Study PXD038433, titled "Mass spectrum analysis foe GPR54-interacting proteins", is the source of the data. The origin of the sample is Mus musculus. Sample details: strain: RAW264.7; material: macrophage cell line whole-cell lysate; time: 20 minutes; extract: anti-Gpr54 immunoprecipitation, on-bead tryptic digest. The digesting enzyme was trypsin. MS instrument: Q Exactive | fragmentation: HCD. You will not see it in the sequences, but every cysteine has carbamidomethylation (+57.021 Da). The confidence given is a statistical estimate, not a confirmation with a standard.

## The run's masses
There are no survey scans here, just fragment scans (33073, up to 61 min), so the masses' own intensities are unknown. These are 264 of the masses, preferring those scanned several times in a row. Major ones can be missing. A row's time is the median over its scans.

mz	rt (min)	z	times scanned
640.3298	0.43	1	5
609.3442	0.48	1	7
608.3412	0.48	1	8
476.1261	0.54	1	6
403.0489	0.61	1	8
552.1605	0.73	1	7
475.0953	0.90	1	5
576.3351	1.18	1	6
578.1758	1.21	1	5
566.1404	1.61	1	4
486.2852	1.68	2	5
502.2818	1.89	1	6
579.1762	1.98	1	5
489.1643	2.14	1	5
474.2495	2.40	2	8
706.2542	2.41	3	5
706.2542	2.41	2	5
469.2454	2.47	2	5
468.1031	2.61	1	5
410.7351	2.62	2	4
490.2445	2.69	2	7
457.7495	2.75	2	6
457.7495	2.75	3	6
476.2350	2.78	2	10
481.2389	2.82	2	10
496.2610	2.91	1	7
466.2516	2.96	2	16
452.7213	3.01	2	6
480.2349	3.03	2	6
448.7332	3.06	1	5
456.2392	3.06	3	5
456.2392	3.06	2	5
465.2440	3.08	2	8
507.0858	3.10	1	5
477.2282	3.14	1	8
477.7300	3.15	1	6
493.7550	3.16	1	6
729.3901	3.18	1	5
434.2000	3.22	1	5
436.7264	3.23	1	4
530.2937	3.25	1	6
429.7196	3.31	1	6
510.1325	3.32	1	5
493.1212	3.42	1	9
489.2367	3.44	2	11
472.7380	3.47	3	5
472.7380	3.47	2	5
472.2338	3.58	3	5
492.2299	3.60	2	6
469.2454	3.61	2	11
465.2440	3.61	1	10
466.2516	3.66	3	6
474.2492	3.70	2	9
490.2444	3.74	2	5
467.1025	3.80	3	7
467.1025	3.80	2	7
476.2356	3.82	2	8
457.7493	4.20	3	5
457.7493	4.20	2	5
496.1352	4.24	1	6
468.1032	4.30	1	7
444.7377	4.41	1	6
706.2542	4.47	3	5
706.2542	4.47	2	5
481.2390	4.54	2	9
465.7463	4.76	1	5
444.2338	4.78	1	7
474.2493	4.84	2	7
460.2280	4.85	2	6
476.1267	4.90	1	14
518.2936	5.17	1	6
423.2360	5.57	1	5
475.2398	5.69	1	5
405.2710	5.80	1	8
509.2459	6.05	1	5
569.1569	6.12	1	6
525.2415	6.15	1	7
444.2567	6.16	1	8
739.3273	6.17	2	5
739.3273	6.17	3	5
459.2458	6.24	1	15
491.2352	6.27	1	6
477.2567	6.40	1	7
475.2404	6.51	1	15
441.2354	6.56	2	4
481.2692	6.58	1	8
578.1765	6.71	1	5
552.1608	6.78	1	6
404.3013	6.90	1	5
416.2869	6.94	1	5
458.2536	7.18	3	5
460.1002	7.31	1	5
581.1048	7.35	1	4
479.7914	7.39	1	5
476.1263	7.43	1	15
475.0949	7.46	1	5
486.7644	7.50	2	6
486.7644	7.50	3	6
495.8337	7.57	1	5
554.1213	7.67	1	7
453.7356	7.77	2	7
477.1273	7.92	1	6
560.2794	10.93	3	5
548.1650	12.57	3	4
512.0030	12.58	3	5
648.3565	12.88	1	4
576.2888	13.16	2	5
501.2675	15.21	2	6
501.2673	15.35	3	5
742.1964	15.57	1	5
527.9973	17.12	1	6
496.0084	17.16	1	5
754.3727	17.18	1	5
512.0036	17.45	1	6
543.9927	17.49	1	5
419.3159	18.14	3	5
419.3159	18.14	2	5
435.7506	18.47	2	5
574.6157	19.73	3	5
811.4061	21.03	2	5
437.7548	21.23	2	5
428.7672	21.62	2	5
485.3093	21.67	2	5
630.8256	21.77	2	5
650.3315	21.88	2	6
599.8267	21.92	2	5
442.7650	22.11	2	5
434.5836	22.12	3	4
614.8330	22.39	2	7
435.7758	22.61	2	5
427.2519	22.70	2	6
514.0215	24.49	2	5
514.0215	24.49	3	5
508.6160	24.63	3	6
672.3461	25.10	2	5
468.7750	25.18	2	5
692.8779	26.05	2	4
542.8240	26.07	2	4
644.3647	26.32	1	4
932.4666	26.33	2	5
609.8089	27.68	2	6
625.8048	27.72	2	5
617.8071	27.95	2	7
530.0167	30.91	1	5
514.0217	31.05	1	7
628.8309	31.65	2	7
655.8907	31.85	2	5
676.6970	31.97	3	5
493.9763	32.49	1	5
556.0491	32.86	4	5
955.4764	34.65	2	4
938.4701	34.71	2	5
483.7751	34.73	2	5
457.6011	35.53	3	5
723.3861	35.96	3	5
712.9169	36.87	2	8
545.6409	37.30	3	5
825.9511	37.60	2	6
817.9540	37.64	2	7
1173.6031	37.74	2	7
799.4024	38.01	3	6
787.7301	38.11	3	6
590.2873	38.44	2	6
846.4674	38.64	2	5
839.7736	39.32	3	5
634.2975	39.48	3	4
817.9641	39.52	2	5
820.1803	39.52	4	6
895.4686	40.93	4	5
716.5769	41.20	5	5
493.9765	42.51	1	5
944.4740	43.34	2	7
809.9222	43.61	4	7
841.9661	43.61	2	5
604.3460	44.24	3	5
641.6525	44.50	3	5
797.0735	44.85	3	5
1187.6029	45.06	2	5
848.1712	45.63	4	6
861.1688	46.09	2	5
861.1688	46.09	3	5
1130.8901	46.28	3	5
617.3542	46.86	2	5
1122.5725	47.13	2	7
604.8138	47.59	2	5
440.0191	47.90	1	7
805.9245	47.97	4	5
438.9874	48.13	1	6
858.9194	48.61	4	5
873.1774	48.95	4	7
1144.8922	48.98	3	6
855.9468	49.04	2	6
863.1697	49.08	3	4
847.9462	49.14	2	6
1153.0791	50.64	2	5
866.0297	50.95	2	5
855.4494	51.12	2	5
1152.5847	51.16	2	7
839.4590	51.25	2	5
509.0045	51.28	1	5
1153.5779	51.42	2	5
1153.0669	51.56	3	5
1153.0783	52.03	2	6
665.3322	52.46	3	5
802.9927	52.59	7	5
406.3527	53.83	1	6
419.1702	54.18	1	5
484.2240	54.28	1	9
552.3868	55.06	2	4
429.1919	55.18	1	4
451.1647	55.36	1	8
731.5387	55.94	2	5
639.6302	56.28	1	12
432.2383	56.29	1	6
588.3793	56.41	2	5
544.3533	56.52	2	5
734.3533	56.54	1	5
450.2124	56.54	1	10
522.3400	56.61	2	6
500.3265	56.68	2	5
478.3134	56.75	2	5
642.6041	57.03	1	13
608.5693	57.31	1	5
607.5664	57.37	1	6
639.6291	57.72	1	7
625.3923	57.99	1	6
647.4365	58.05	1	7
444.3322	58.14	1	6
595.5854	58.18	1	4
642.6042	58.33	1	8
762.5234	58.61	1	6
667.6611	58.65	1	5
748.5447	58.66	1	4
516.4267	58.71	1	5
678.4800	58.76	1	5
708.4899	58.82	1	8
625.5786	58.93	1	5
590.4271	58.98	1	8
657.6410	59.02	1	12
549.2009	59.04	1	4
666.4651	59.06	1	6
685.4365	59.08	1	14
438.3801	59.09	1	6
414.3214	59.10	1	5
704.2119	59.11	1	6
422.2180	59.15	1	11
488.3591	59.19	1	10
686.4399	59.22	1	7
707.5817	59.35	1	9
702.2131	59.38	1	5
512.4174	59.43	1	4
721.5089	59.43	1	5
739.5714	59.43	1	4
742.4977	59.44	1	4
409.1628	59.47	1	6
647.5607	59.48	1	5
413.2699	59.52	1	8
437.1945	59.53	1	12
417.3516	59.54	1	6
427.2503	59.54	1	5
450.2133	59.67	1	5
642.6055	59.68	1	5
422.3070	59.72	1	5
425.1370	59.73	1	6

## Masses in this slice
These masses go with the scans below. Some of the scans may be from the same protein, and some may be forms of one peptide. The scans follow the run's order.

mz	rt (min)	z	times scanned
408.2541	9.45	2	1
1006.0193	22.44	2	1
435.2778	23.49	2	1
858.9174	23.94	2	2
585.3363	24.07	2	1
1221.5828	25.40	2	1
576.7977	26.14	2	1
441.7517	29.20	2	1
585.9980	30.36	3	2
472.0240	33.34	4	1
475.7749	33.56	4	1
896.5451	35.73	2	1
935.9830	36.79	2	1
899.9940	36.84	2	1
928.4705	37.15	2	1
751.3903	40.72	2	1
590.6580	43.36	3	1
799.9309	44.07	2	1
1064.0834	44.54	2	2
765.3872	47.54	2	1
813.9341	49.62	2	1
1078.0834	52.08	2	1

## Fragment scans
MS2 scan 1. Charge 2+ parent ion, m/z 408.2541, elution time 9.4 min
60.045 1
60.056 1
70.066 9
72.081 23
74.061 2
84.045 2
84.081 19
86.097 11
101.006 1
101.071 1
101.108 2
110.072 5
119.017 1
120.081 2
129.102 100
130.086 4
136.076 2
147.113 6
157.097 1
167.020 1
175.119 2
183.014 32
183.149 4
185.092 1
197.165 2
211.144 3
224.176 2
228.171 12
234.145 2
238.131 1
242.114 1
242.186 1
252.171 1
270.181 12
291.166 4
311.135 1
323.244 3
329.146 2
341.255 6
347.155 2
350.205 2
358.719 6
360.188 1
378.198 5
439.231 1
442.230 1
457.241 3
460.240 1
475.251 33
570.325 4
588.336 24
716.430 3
Peptide matches:
- VKLPSGSK (99%)
Assignments:
mz,ion
147.113,y1
234.145,y2
291.166,y3
378.198,y4
475.251,y5
238.131,y5++
588.336,y6
716.430,y7
358.719,y7++
228.171,b2
341.255,b3
129.102,y1-H2O
130.086,y1-NH3
360.188,y4-H2O
457.241,y5-H2O
570.325,y6-H2O
350.205,y7-NH3++
211.144,b2-NH3
323.244,b3-H2O
157.097,internal-PS-CO
185.092,internal-PS
242.114,internal-PSG
242.186,internal-KL
329.146,internal-PSGS
60.045,Imm-S
70.066,Imm-P
72.081,Imm-V
84.081,Imm-K-NH3
86.097,Imm-L/I
101.108,Imm-K

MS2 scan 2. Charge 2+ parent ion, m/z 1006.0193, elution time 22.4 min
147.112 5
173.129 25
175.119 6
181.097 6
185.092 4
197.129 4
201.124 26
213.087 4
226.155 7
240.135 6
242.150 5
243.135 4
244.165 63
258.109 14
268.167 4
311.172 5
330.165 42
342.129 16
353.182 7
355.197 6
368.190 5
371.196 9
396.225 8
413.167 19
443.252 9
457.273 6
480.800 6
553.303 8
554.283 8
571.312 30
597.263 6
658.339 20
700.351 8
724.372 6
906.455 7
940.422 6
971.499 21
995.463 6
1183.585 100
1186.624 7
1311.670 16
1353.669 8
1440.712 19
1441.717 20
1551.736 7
Peptide matches:
- TVELQEKPDLAESPTEPK (99%)
Assignments:
mz,ion
147.112,y1
244.165,y2
658.339,y6
971.499,y9
1183.585,y11
1311.670,y12
201.124,b2
330.165,b3
443.252,b4
571.312,b5
700.351,b6
1353.669,b12
1440.712,b13
226.155,y2-H2O
355.197,y3-H2O
1551.736,y14-NH3
553.303,b5-H2O
554.283,b5-NH3
173.129,a2
185.092,internal-SP
213.087,internal-PD
242.150,internal-LQ
243.135,internal-EL
258.109,internal-QE
1441.717,b13 13C

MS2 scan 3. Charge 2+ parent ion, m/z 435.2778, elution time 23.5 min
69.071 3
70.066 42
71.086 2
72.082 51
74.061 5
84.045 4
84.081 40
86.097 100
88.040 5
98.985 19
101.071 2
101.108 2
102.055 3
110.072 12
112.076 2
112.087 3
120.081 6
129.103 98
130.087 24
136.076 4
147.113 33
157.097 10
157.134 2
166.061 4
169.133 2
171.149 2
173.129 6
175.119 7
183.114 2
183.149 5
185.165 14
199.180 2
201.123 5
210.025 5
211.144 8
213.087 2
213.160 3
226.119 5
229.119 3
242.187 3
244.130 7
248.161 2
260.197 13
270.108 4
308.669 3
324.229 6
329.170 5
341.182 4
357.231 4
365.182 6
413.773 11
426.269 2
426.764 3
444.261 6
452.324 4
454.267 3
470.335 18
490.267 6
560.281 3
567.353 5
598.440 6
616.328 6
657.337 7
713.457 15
Peptide matches:
- (carb)-IDKPILK (90%)
Assignments:
mz,ion
147.113,y1
260.197,y2
470.335,y4
713.457,y6
357.231,y6++
157.097,b1
130.087,y1-NH3
242.187,y2-H2O
452.324,y4-H2O
129.103,a1
244.130,a2
426.269,p-H2O++
426.764,p-NH3++
183.149,internal-PI-CO
211.144,internal-PI
324.229,internal-PIL
341.182,internal-DKP
454.267,internal-DKPI
70.066,Imm-P
84.081,Imm-K-NH3
86.097,Imm-L/I
88.040,Imm-D
101.108,Imm-K

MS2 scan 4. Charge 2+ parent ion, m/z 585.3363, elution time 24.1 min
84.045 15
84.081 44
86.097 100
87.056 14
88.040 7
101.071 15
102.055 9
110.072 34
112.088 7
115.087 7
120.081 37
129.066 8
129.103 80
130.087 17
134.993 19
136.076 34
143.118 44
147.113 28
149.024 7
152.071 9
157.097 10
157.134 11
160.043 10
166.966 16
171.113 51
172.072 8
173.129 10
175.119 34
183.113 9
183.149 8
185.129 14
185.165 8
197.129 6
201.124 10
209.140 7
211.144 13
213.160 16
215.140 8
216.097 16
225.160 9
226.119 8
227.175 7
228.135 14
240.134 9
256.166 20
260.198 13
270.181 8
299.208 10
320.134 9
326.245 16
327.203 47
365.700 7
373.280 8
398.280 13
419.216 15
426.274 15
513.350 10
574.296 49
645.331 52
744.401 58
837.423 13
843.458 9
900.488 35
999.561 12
Peptide matches:
- AVVGVVAGGGRID (99%)
Assignments:
mz,ion
574.296,y6
645.331,y7
744.401,y8
900.488,y10
999.561,y11
171.113,b2
270.181,b3
327.203,b4
426.274,b5
143.118,a2
299.208,a4
172.072,internal-GGG
228.135,internal-VAG
256.166,internal-VVG
86.097,Imm-L/I
88.040,Imm-D
112.088,Imm-R-NH3

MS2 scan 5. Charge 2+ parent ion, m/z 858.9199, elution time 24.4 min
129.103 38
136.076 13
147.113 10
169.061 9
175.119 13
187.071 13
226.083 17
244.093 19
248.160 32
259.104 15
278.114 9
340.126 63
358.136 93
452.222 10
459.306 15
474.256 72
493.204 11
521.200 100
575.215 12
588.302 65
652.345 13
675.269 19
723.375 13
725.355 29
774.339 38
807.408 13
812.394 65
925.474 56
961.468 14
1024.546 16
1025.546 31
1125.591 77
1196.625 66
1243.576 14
Peptide matches:
- (fo)-ASGNYATVISHNPETK (85%)
Assignments:
mz,ion
147.113,y1
248.160,y2
474.256,y4
588.302,y5
725.355,y6
812.394,y7
925.474,y8
1024.546,y9
1125.591,y10
1196.625,y11
187.071,b2
244.093,b3
358.136,b4
521.200,b5
1243.576,b12
129.103,y1-H2O
169.061,b2-H2O
226.083,b3-H2O
340.126,b4-H2O
575.215,b6-NH3
675.269,b7-H2O
774.339,b8-H2O
493.204,a5
259.104,internal-SGN
278.114,internal-NY
452.222,internal-ISHN
136.076,Imm-Y

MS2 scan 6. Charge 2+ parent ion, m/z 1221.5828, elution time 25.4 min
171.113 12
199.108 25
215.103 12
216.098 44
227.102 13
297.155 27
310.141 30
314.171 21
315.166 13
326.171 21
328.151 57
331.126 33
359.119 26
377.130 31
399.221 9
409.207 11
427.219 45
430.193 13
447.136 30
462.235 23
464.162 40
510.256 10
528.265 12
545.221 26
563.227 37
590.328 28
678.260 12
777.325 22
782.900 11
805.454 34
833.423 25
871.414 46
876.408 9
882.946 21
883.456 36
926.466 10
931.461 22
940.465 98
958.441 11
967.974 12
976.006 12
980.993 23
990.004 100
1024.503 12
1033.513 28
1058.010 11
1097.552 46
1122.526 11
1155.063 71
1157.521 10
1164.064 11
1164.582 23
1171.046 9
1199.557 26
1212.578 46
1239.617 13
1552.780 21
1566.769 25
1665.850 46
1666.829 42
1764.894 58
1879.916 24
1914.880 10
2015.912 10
Peptide matches: unidentified

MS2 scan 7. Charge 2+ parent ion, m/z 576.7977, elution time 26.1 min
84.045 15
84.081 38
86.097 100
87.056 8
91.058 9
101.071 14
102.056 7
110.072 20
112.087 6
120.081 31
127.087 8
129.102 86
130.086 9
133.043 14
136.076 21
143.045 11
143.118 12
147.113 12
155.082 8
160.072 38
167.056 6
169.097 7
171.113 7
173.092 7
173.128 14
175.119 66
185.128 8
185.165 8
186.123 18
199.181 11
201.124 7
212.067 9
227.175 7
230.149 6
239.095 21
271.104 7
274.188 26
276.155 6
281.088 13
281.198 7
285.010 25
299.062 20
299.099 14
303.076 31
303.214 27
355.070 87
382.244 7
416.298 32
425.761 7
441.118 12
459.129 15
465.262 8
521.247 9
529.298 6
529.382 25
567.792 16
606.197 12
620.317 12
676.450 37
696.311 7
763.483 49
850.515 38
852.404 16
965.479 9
Peptide matches:
- (fo)-NCSSFLIKR (90%)
Assignments:
mz,ion
175.119,y1
303.214,y2
416.298,y3
529.382,y4
676.450,y5
763.483,y6
382.244,y6++
850.515,y7
425.761,y7++
143.045,b1
303.076,b2
459.129,b4-H2O
606.197,b5-H2O
567.792,p-H2O++
199.181,internal-LI-CO
227.175,internal-LI
84.081,Imm-K-NH3
86.097,Imm-L/I
87.056,Imm-N
112.087,Imm-R-NH3
120.081,Imm-F
133.043,Imm-C(cam)

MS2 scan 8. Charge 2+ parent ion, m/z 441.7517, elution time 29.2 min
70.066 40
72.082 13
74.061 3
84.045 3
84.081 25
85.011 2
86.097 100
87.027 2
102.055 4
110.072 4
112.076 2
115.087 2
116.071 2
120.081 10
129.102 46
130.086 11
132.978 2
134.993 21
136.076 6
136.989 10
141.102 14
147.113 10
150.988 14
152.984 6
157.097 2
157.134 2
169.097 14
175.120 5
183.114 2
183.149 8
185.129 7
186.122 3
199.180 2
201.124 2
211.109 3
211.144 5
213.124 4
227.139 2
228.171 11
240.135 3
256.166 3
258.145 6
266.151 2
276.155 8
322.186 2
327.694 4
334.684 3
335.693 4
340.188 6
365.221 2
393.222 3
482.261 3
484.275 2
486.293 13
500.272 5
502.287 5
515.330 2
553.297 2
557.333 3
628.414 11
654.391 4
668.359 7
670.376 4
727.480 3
Peptide matches:
- (fo)-ALPSPIEK (45%)
Assignments:
mz,ion
147.113,y1
276.155,y2
486.293,y4
670.376,y6
335.693,y6++
213.124,b2
129.102,y1-H2O
130.086,y1-NH3
258.145,y2-H2O
185.129,a2
340.188,internal-PIE
70.066,Imm-P
84.045,Imm-E-H2O
84.081,Imm-K-NH3
86.097,Imm-L/I
102.055,Imm-E

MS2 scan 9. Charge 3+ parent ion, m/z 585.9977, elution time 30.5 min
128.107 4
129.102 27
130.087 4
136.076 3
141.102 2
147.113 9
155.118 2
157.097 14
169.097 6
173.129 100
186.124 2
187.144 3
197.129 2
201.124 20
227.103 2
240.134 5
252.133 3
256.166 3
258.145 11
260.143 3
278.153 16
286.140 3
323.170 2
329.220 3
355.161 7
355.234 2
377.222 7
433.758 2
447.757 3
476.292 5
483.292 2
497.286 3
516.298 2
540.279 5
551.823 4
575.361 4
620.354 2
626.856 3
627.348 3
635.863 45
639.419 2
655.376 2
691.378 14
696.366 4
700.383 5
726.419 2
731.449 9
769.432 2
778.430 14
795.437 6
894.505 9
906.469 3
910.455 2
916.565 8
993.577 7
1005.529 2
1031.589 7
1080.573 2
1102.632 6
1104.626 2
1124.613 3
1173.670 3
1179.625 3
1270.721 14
Peptide matches:
- TVGVEPAADGKGVVVVMK (99%)
Assignments:
mz,ion
147.113,y1
278.153,y2
377.222,y3
476.292,y4
575.361,y5
731.449,y7
916.565,y9
1031.589,y10
516.298,y10++
1102.632,y11
551.823,y11++
1173.670,y12
1270.721,y13
635.863,y13++
700.383,y14++
778.430,y16++
201.124,b2
258.145,b3
129.102,y1-H2O
130.087,y1-NH3
260.143,y2-H2O
626.856,y13-H2O++
627.348,y13-NH3++
691.378,y14-H2O++
769.432,y16-H2O++
240.134,b3-H2O
173.129,a2
141.102,internal-PA-CO
157.097,internal-VG
169.097,internal-PA
186.124,internal-GK
227.103,internal-EP
256.166,internal-VGV
286.140,internal-GVE
355.161,internal-PAAD
355.234,internal-GVVV
540.279,internal-PAADGK

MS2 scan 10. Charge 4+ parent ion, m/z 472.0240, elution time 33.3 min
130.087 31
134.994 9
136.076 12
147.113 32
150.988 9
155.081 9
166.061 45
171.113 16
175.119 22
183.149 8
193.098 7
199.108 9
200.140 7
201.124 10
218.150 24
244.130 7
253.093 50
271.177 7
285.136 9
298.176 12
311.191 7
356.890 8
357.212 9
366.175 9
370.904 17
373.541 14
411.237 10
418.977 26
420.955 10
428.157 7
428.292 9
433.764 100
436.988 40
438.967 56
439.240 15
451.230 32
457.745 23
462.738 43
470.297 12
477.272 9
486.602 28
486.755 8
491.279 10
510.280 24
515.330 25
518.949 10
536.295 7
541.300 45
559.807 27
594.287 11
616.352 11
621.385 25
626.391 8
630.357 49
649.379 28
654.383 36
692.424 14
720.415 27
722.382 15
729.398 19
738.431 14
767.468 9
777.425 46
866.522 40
Peptide matches:
- (fo)-GIVKDIIHDPGRGAPLAK (75%)
Assignments:
mz,ion
147.113,y1
218.150,y2
428.292,y4
866.522,y9
433.764,y9++
491.279,y10++
559.807,y11++
373.541,y11+++
616.352,y12++
411.237,y12+++
199.108,b2
298.176,b3
541.300,b5
654.383,b6
767.468,b7
510.280,b9++
729.398,b14++
486.602,b14+++
518.949,b15+++
130.087,y1-NH3
200.140,y2-H2O
201.124,y2-NH3
171.113,a2
626.391,a6
357.212,internal-KDI
366.175,internal-IHD
439.240,internal-PGRGA
470.297,internal-KDII
536.295,internal-PGRGAP

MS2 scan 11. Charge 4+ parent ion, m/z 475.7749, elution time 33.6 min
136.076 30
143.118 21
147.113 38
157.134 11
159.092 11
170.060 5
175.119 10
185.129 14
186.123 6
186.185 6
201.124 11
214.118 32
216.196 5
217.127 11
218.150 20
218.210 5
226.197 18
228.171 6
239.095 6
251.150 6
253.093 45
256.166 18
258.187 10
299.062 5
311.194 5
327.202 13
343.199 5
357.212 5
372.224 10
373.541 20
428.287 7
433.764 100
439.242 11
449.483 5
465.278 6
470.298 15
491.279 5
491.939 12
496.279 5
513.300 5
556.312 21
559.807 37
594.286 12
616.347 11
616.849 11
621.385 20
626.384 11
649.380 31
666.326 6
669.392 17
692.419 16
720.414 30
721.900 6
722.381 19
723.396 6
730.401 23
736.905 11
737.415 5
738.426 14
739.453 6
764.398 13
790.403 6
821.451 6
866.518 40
Peptide matches:
- (carb)-GIVKDIIHDPGRGAPLAK (85%)
Assignments:
mz,ion
147.113,y1
218.150,y2
428.287,y4
866.518,y9
433.764,y9++
491.279,y10++
559.807,y11++
373.541,y11+++
616.347,y12++
730.401,y14++
214.118,b2
556.312,b5
669.392,b6
736.905,b14++
201.124,y2-NH3
721.900,y14-NH3++
186.123,a2
157.134,internal-LA-CO
185.129,internal-LA
228.171,internal-VK
251.150,internal-IH
253.093,internal-HD
343.199,internal-VKD
357.212,internal-KDI
439.242,internal-PGRGA
470.298,internal-KDII
616.849,y12++ 13C

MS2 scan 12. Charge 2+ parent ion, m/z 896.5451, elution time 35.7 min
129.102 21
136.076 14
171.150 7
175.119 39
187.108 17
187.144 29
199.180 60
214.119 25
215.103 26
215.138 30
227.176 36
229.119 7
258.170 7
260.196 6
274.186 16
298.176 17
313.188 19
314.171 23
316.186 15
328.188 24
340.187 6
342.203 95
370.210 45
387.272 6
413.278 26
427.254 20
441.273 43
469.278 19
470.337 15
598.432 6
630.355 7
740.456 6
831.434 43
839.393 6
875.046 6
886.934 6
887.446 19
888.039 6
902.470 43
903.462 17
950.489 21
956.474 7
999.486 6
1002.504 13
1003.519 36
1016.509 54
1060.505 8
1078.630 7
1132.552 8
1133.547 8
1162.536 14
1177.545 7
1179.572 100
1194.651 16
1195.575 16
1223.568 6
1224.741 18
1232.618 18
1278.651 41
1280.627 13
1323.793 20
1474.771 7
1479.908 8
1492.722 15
Peptide matches:
- (carb)-AVVGVVAGGGRIDKPILK (35%)
Assignments:
mz,ion
260.196,y2
470.337,y4
598.432,y5
1224.741,y12
1479.908,y15
740.456,y15++
214.119,b2
313.188,b3
370.210,b4
469.278,b5
1194.651,b13
129.102,y1-H2O
888.039,p-NH3++

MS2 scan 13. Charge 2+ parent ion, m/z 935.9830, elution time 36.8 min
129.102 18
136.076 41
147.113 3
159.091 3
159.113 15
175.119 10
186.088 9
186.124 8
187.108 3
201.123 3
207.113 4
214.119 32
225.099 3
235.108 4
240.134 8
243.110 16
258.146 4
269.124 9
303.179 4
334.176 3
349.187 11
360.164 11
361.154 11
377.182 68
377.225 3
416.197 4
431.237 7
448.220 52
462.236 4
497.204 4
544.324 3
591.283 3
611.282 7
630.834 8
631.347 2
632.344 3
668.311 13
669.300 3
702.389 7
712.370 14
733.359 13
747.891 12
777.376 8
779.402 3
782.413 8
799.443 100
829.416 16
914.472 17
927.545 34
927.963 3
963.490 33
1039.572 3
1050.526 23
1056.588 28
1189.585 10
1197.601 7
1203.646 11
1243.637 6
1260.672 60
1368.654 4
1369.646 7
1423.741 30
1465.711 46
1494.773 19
Peptide matches:
- (carb)-GIYAYGFEKPSAIQQR (90%)
Assignments:
mz,ion
175.119,y1
303.179,y2
431.237,y3
544.324,y4
702.389,y6
799.443,y7
927.545,y8
1056.588,y9
1203.646,y10
1260.672,y11
630.834,y11++
1423.741,y12
712.370,y12++
1494.773,y13
747.891,y13++
829.416,y14++
214.119,b2
377.182,b3
448.220,b4
611.282,b5
668.311,b6
782.413,y7-NH3
1243.637,y11-NH3
186.124,a2
349.187,a3
207.113,internal-YA-CO
235.108,internal-YA
240.134,internal-EK-H2O
258.146,internal-EK
462.236,internal-GFEK
497.204,internal-YGFE
136.076,Imm-Y

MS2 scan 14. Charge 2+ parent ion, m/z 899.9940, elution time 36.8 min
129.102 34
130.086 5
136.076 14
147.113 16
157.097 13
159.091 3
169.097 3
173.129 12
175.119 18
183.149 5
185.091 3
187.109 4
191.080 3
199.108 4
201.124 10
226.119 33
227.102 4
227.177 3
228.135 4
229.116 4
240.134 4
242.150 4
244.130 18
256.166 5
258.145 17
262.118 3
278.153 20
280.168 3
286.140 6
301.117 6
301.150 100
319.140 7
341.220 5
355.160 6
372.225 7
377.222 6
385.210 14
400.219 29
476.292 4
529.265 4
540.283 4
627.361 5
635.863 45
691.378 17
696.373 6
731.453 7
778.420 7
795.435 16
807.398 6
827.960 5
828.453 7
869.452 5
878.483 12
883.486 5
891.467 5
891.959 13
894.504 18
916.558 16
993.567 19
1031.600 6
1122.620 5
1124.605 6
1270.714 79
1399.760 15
Compared with scan 9, this peptide measures about 43.00 Da heavier. The peaks in common include scan 9's y3, y4, y7, y9, y10, y13, y13++ and y16++. Moved by the same mass: that scan's b2 to 244.130, b3 to 301.150.
Peptide matches:
- (carb)-TVGVEPAADGKGVVVVMK (90%)
Assignments:
mz,ion
147.113,y1
278.153,y2
377.222,y3
476.292,y4
731.453,y7
916.558,y9
1031.600,y10
1270.714,y13
635.863,y13++
1399.760,y14
778.420,y16++
827.960,y17++
244.130,b2
301.150,b3
400.219,b4
529.265,b5
129.102,y1-H2O
130.086,y1-NH3
627.361,y13-NH3++
691.378,y14-H2O++
226.119,b2-H2O
372.225,a4
891.467,p-NH3++
157.097,internal-VG
169.097,internal-PA
199.108,internal-EP-CO
201.124,internal-VE-CO
227.102,internal-EP
229.116,internal-VE
240.134,internal-PAA
256.166,internal-VGV
286.140,internal-GVE
355.160,internal-PAAD
385.210,internal-VGVE

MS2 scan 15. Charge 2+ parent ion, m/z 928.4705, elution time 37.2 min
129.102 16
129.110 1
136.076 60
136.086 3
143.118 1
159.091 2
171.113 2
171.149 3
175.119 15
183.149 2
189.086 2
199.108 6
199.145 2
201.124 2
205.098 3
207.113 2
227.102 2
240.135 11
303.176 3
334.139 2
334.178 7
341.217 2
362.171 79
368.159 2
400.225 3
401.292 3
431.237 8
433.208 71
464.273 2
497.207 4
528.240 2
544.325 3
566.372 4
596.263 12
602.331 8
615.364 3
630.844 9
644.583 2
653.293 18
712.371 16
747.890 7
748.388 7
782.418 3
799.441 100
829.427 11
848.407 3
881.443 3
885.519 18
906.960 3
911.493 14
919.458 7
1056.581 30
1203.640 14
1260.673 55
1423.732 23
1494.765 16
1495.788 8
Relative to scan 13, the neutral mass is about 15.02 Da lighter. Recurring here: that scan's y10, y11, y11++, y12, y12++, y13, y13++ and y14++. Moved by the same mass: scan 13's b6 to 653.293.
Peptide matches:
- (fo)-GIYAYGFEKPSAIQQR (90%)
Assignments:
mz,ion
175.119,y1
303.176,y2
431.237,y3
544.325,y4
615.364,y5
799.441,y7
464.273,y8++
1056.581,y9
1203.640,y10
602.331,y10++
1260.673,y11
630.844,y11++
1423.732,y12
712.371,y12++
1494.765,y13
747.890,y13++
829.427,y14++
199.108,b2
362.171,b3
433.208,b4
653.293,b6
782.418,y7-NH3
171.113,a2
334.178,a3
919.458,p-H2O++
205.098,internal-GF
334.139,internal-GFE
368.159,internal-YGF
497.207,internal-YGFE
136.076,Imm-Y
748.388,y13++ 13C

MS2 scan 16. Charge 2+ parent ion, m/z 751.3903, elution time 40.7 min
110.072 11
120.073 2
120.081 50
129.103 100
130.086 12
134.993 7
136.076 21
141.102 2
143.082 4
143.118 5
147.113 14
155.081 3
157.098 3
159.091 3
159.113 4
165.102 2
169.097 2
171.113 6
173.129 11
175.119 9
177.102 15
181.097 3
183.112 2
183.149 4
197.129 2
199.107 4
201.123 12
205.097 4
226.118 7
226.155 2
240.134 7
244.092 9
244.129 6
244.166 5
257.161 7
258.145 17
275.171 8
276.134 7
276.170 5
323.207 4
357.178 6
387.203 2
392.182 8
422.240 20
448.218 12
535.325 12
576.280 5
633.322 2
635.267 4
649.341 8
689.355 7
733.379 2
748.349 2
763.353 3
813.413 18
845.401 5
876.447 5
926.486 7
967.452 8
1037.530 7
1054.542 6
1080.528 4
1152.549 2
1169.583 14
Peptide matches:
- GFKDQIYDIFQK (99%)
Assignments:
mz,ion
147.113,y1
275.171,y2
422.240,y3
535.325,y4
813.413,y6
926.486,y7
1054.542,y8
1169.583,y9
649.341,y10++
205.097,b2
448.218,b4
576.280,b5
689.355,b6
967.452,b8
1080.528,b9
129.103,y1-H2O
130.086,y1-NH3
257.161,y2-H2O
258.145,y2-NH3
633.322,y5-NH3
1037.530,y8-NH3
1152.549,y9-NH3
177.102,a2
244.092,internal-DQ
244.129,internal-KD
276.134,internal-FQ
276.170,internal-FK
357.178,internal-DQI
392.182,internal-IYD
120.081,Imm-F
136.076,Imm-Y

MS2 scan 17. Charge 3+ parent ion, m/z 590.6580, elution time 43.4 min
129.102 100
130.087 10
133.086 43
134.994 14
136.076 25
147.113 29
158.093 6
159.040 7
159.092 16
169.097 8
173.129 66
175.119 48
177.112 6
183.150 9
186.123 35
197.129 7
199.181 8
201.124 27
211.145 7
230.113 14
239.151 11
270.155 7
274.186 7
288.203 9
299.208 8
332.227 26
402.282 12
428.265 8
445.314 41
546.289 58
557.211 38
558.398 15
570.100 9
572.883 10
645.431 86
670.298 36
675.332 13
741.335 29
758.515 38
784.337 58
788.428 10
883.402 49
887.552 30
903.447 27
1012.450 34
Peptide matches:
- (carb)-DFNHINVELSLLGKK (85%)
Assignments:
mz,ion
147.113,y1
332.227,y3
445.314,y4
558.398,y5
645.431,y6
758.515,y7
887.552,y8
159.040,b1
557.211,b4
670.298,b5
784.337,b6
883.402,b7
1012.450,b8
129.102,y1-H2O
130.087,y1-NH3
173.129,internal-LS-CO
186.123,internal-GK
201.124,internal-LS
299.208,internal-LGK

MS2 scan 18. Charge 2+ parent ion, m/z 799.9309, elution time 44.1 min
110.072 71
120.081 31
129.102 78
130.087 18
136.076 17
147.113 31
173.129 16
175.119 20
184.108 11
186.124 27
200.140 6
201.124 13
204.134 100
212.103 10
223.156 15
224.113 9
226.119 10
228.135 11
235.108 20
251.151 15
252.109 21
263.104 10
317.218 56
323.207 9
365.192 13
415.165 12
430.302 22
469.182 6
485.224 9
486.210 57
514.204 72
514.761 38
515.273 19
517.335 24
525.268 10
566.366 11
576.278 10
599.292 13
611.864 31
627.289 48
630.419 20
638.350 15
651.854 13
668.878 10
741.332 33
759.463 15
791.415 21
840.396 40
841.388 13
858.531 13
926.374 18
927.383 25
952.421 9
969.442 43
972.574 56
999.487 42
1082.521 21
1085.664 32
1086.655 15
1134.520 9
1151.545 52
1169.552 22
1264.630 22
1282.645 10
Peptide matches:
- DFNHINVELSLLGK (99%)
Assignments:
mz,ion
147.113,y1
204.134,y2
317.218,y3
430.302,y4
517.335,y5
630.419,y6
759.463,y7
858.531,y8
972.574,y9
1085.664,y10
611.864,y11++
668.878,y12++
263.104,b2
514.204,b4
627.289,b5
741.332,b6
840.396,b7
969.442,b8
485.224,b8++
1082.521,b9
1169.552,b10
1282.645,b11
129.102,y1-H2O
130.087,y1-NH3
186.124,y2-H2O
952.421,b8-NH3
1151.545,b10-H2O
576.278,b10-H2O++
1264.630,b11-H2O
235.108,a2
486.210,a4
599.292,a5
791.415,p-NH3++
173.129,internal-LS-CO
200.140,internal-IN-CO
201.124,internal-LS
223.156,internal-HI-CO
224.113,internal-NH-CO
228.135,internal-IN
251.151,internal-HI
252.109,internal-NH
365.192,internal-NHI
110.072,Imm-H
120.081,Imm-F

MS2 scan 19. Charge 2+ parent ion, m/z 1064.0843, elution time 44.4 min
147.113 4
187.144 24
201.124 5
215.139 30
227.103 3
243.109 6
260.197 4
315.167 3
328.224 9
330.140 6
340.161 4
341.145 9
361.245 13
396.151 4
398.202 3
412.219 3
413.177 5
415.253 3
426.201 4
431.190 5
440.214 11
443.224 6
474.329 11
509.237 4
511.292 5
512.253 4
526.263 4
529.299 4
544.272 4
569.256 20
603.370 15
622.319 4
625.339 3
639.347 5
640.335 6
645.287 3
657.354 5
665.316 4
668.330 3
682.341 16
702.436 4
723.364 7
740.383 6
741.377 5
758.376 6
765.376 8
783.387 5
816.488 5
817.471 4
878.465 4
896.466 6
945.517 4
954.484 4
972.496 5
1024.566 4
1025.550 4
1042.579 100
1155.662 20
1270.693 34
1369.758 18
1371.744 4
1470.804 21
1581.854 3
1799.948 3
Peptide matches:
- TILSNQTVDIPENVEITLK (99%)
Assignments:
mz,ion
147.113,y1
260.197,y2
361.245,y3
474.329,y4
603.370,y5
702.436,y6
816.488,y7
945.517,y8
1042.579,y9
1155.662,y10
1270.693,y11
1369.758,y12
1470.804,y13
1799.948,y16
215.139,b2
328.224,b3
415.253,b4
529.299,b5
657.354,b6
972.496,b9
1024.566,y9-H2O
1025.550,y9-NH3
511.292,b5-H2O
639.347,b6-H2O
640.335,b6-NH3
741.377,b7-NH3
954.484,b9-H2O
187.144,a2
201.124,internal-LS
227.103,internal-PE
243.109,internal-NQ
315.167,internal-LSN
330.140,internal-SNQ
341.145,internal-PEN
431.190,internal-SNQT
440.214,internal-PENV
443.224,internal-LSNQ
569.256,internal-PENVE
682.341,internal-PENVEI

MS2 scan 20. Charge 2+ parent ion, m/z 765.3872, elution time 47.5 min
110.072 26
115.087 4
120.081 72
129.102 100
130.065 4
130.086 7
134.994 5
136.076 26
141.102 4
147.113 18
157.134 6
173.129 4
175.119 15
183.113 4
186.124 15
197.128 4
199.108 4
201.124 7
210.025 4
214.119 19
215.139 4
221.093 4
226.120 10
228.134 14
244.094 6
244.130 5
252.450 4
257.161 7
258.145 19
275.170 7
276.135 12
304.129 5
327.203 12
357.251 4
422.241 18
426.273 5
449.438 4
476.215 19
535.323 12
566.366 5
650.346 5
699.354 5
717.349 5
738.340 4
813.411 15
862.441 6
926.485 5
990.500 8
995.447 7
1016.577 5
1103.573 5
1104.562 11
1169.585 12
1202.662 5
Relative to scan 16, the neutral mass is about 27.99 Da heavier. Shared peaks include scan 16's y1, y2, y3, y4, y6, y7 and y9. Shifted by that mass: scan 16's b4 to 476.215, b6 to 717.349, b8 to 995.447.
Peptide matches:
- (fo)-GFKDQIYDIFQK (85%)
Assignments:
mz,ion
147.113,y1
275.170,y2
422.241,y3
535.323,y4
650.346,y5
813.411,y6
926.485,y7
1169.585,y9
476.215,b4
717.349,b6
995.447,b8
129.102,y1-H2O
130.086,y1-NH3
257.161,y2-H2O
258.145,y2-NH3
699.354,b6-H2O
244.094,internal-DQ
244.130,internal-KD
276.135,internal-FQ
120.081,Imm-F
136.076,Imm-Y

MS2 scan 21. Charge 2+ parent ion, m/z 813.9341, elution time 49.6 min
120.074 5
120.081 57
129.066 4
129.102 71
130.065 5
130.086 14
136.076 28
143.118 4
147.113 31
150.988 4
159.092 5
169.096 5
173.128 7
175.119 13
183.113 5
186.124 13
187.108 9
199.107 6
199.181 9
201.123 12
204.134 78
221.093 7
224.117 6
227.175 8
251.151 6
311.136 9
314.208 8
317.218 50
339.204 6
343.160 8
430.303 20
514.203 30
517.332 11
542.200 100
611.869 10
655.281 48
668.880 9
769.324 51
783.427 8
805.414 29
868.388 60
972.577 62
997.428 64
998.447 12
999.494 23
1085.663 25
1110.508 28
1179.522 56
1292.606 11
Compared with scan 18, this peptide measures about 28.01 Da heavier. Recurring here: that scan's y2, y3, y4, y5, y9, y10, y11++ and y12++. Moved by the same mass: that scan's b4 to 542.200, b5 to 655.281, b6 to 769.324, b7 to 868.388, b8 to 997.428.
Peptide matches:
- (fo)-DFNHINVELSLLGK (80%)
Assignments:
mz,ion
147.113,y1
204.134,y2
317.218,y3
430.303,y4
517.332,y5
972.577,y9
1085.663,y10
611.869,y11++
668.880,y12++
542.200,b4
655.281,b5
769.324,b6
868.388,b7
997.428,b8
1110.508,b9
129.102,y1-H2O
130.086,y1-NH3
186.124,y2-H2O
187.108,y2-NH3
1179.522,b10-H2O
1292.606,b11-H2O
514.203,a4
805.414,p-NH3++
173.128,internal-LS-CO
183.113,internal-LS-H2O
199.181,internal-LL-CO
201.123,internal-LS
227.175,internal-LL
251.151,internal-HI
314.208,internal-LSL
343.160,internal-NVE
120.081,Imm-F

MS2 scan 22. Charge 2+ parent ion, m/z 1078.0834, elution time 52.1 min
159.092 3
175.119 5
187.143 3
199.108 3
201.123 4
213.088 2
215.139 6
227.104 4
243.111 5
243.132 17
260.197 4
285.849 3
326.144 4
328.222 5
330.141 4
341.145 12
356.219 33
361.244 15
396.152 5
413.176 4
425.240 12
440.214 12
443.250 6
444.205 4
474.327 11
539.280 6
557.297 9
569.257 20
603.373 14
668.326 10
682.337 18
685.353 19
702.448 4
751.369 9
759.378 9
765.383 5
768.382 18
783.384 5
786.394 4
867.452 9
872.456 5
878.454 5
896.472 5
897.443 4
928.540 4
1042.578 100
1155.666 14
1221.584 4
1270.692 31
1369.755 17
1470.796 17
Compared with scan 19, this peptide measures about 28.00 Da heavier. Shared peaks include scan 19's y4, y5, y6, y9, y10, y11, y12 and y13. Shifted by that mass: scan 19's b2 to 243.132, b3 to 356.219, b4 to 443.250, b5 to 557.297, b6 to 685.353.
Peptide matches:
- (fo)-TILSNQTVDIPENVEITLK (75%)
Assignments:
mz,ion
260.197,y2
361.244,y3
474.327,y4
603.373,y5
702.448,y6
1042.578,y9
1155.666,y10
1270.692,y11
1369.755,y12
1470.796,y13
243.132,b2
356.219,b3
443.250,b4
557.297,b5
685.353,b6
786.394,b7
425.240,b4-H2O
539.280,b5-H2O
668.326,b6-NH3
768.382,b7-H2O
867.452,b8-H2O
215.139,a2
328.222,a3
199.108,internal-PE-CO
201.123,internal-LS
227.104,internal-PE
243.111,internal-NQ
330.141,internal-SNQ
341.145,internal-PEN
440.214,internal-PENV
444.205,internal-QTVD
569.257,internal-PENVE
682.337,internal-PENVEI

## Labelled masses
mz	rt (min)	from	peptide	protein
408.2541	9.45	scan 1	VKLPSGSK	Rpl8
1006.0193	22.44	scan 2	TVELQEKPDLAESPTEPK	Rrp7a
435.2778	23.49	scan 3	(carb)-IDKPILK	Rpl8
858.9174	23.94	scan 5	(fo)-ASGNYATVISHNPETK	Rpl8
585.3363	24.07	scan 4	AVVGVVAGGGRID	Rpl8
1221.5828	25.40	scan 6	unknown	-
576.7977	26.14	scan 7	(fo)-NCSSFLIKR	Rpl28
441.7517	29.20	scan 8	(fo)-ALPSPIEK (only a guess)	MAb 44B1 heavy chain (A0A0E4B366), if the peptide is right
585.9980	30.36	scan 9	TVGVEPAADGKGVVVVMK	Rpl28
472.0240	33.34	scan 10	(fo)-GIVKDIIHDPGRGAPLAK (uncertain)	Rpl8, if the peptide is right
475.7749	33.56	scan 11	(carb)-GIVKDIIHDPGRGAPLAK	Rpl8
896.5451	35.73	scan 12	(carb)-AVVGVVAGGGRIDKPILK (only a guess)	Rpl8, if the peptide is right
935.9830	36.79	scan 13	(carb)-GIYAYGFEKPSAIQQR	Eif4a1 (or a close relative)
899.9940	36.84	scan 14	(carb)-TVGVEPAADGKGVVVVMK	Rpl28
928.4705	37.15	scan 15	(fo)-GIYAYGFEKPSAIQQR	Eif4a1 (or a close relative)
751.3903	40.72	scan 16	GFKDQIYDIFQK	Eif4a1
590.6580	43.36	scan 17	(carb)-DFNHINVELSLLGKK	Rpl9
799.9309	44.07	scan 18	DFNHINVELSLLGK	Rpl9
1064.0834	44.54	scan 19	TILSNQTVDIPENVEITLK	Rpl9
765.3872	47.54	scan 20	(fo)-GFKDQIYDIFQK	Eif4a1
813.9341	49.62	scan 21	(fo)-DFNHINVELSLLGK (uncertain)	Rpl9, if the peptide is right
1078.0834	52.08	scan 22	(fo)-TILSNQTVDIPENVEITLK (uncertain)	Rpl9, if the peptide is right

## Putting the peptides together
- Scans 1, 3, 4, 5 and 11: 5 peptides of Large ribosomal subunit protein uL2 (Rpl8, P62918). These scans cover residues 43-60, 129-144, 148-155 and 164-181 of its 257 residues. Scans 10 and 12 may belong here too.
- Scans 7, 9 and 14: 2 peptides of Large ribosomal subunit protein eL28 (Rpl28, P41105). These scans cover residues 12-20 and 48-65 of its 137 residues.
- Scans 13, 15, 16 and 20: 2 peptides of Eukaryotic initiation factor 4A-I (Eif4a1, P60843). These scans cover residues 46-61 and 191-202 of its 406 residues. 1 of the peptides could also come from a close relative.
- Scans 17, 18 and 19: 3 peptides of Large ribosomal subunit protein uL6 (Rpl9, P51410). These scans cover residues 3-21 and 37-51 of its 192 residues. Scans 21 and 22 may belong here too.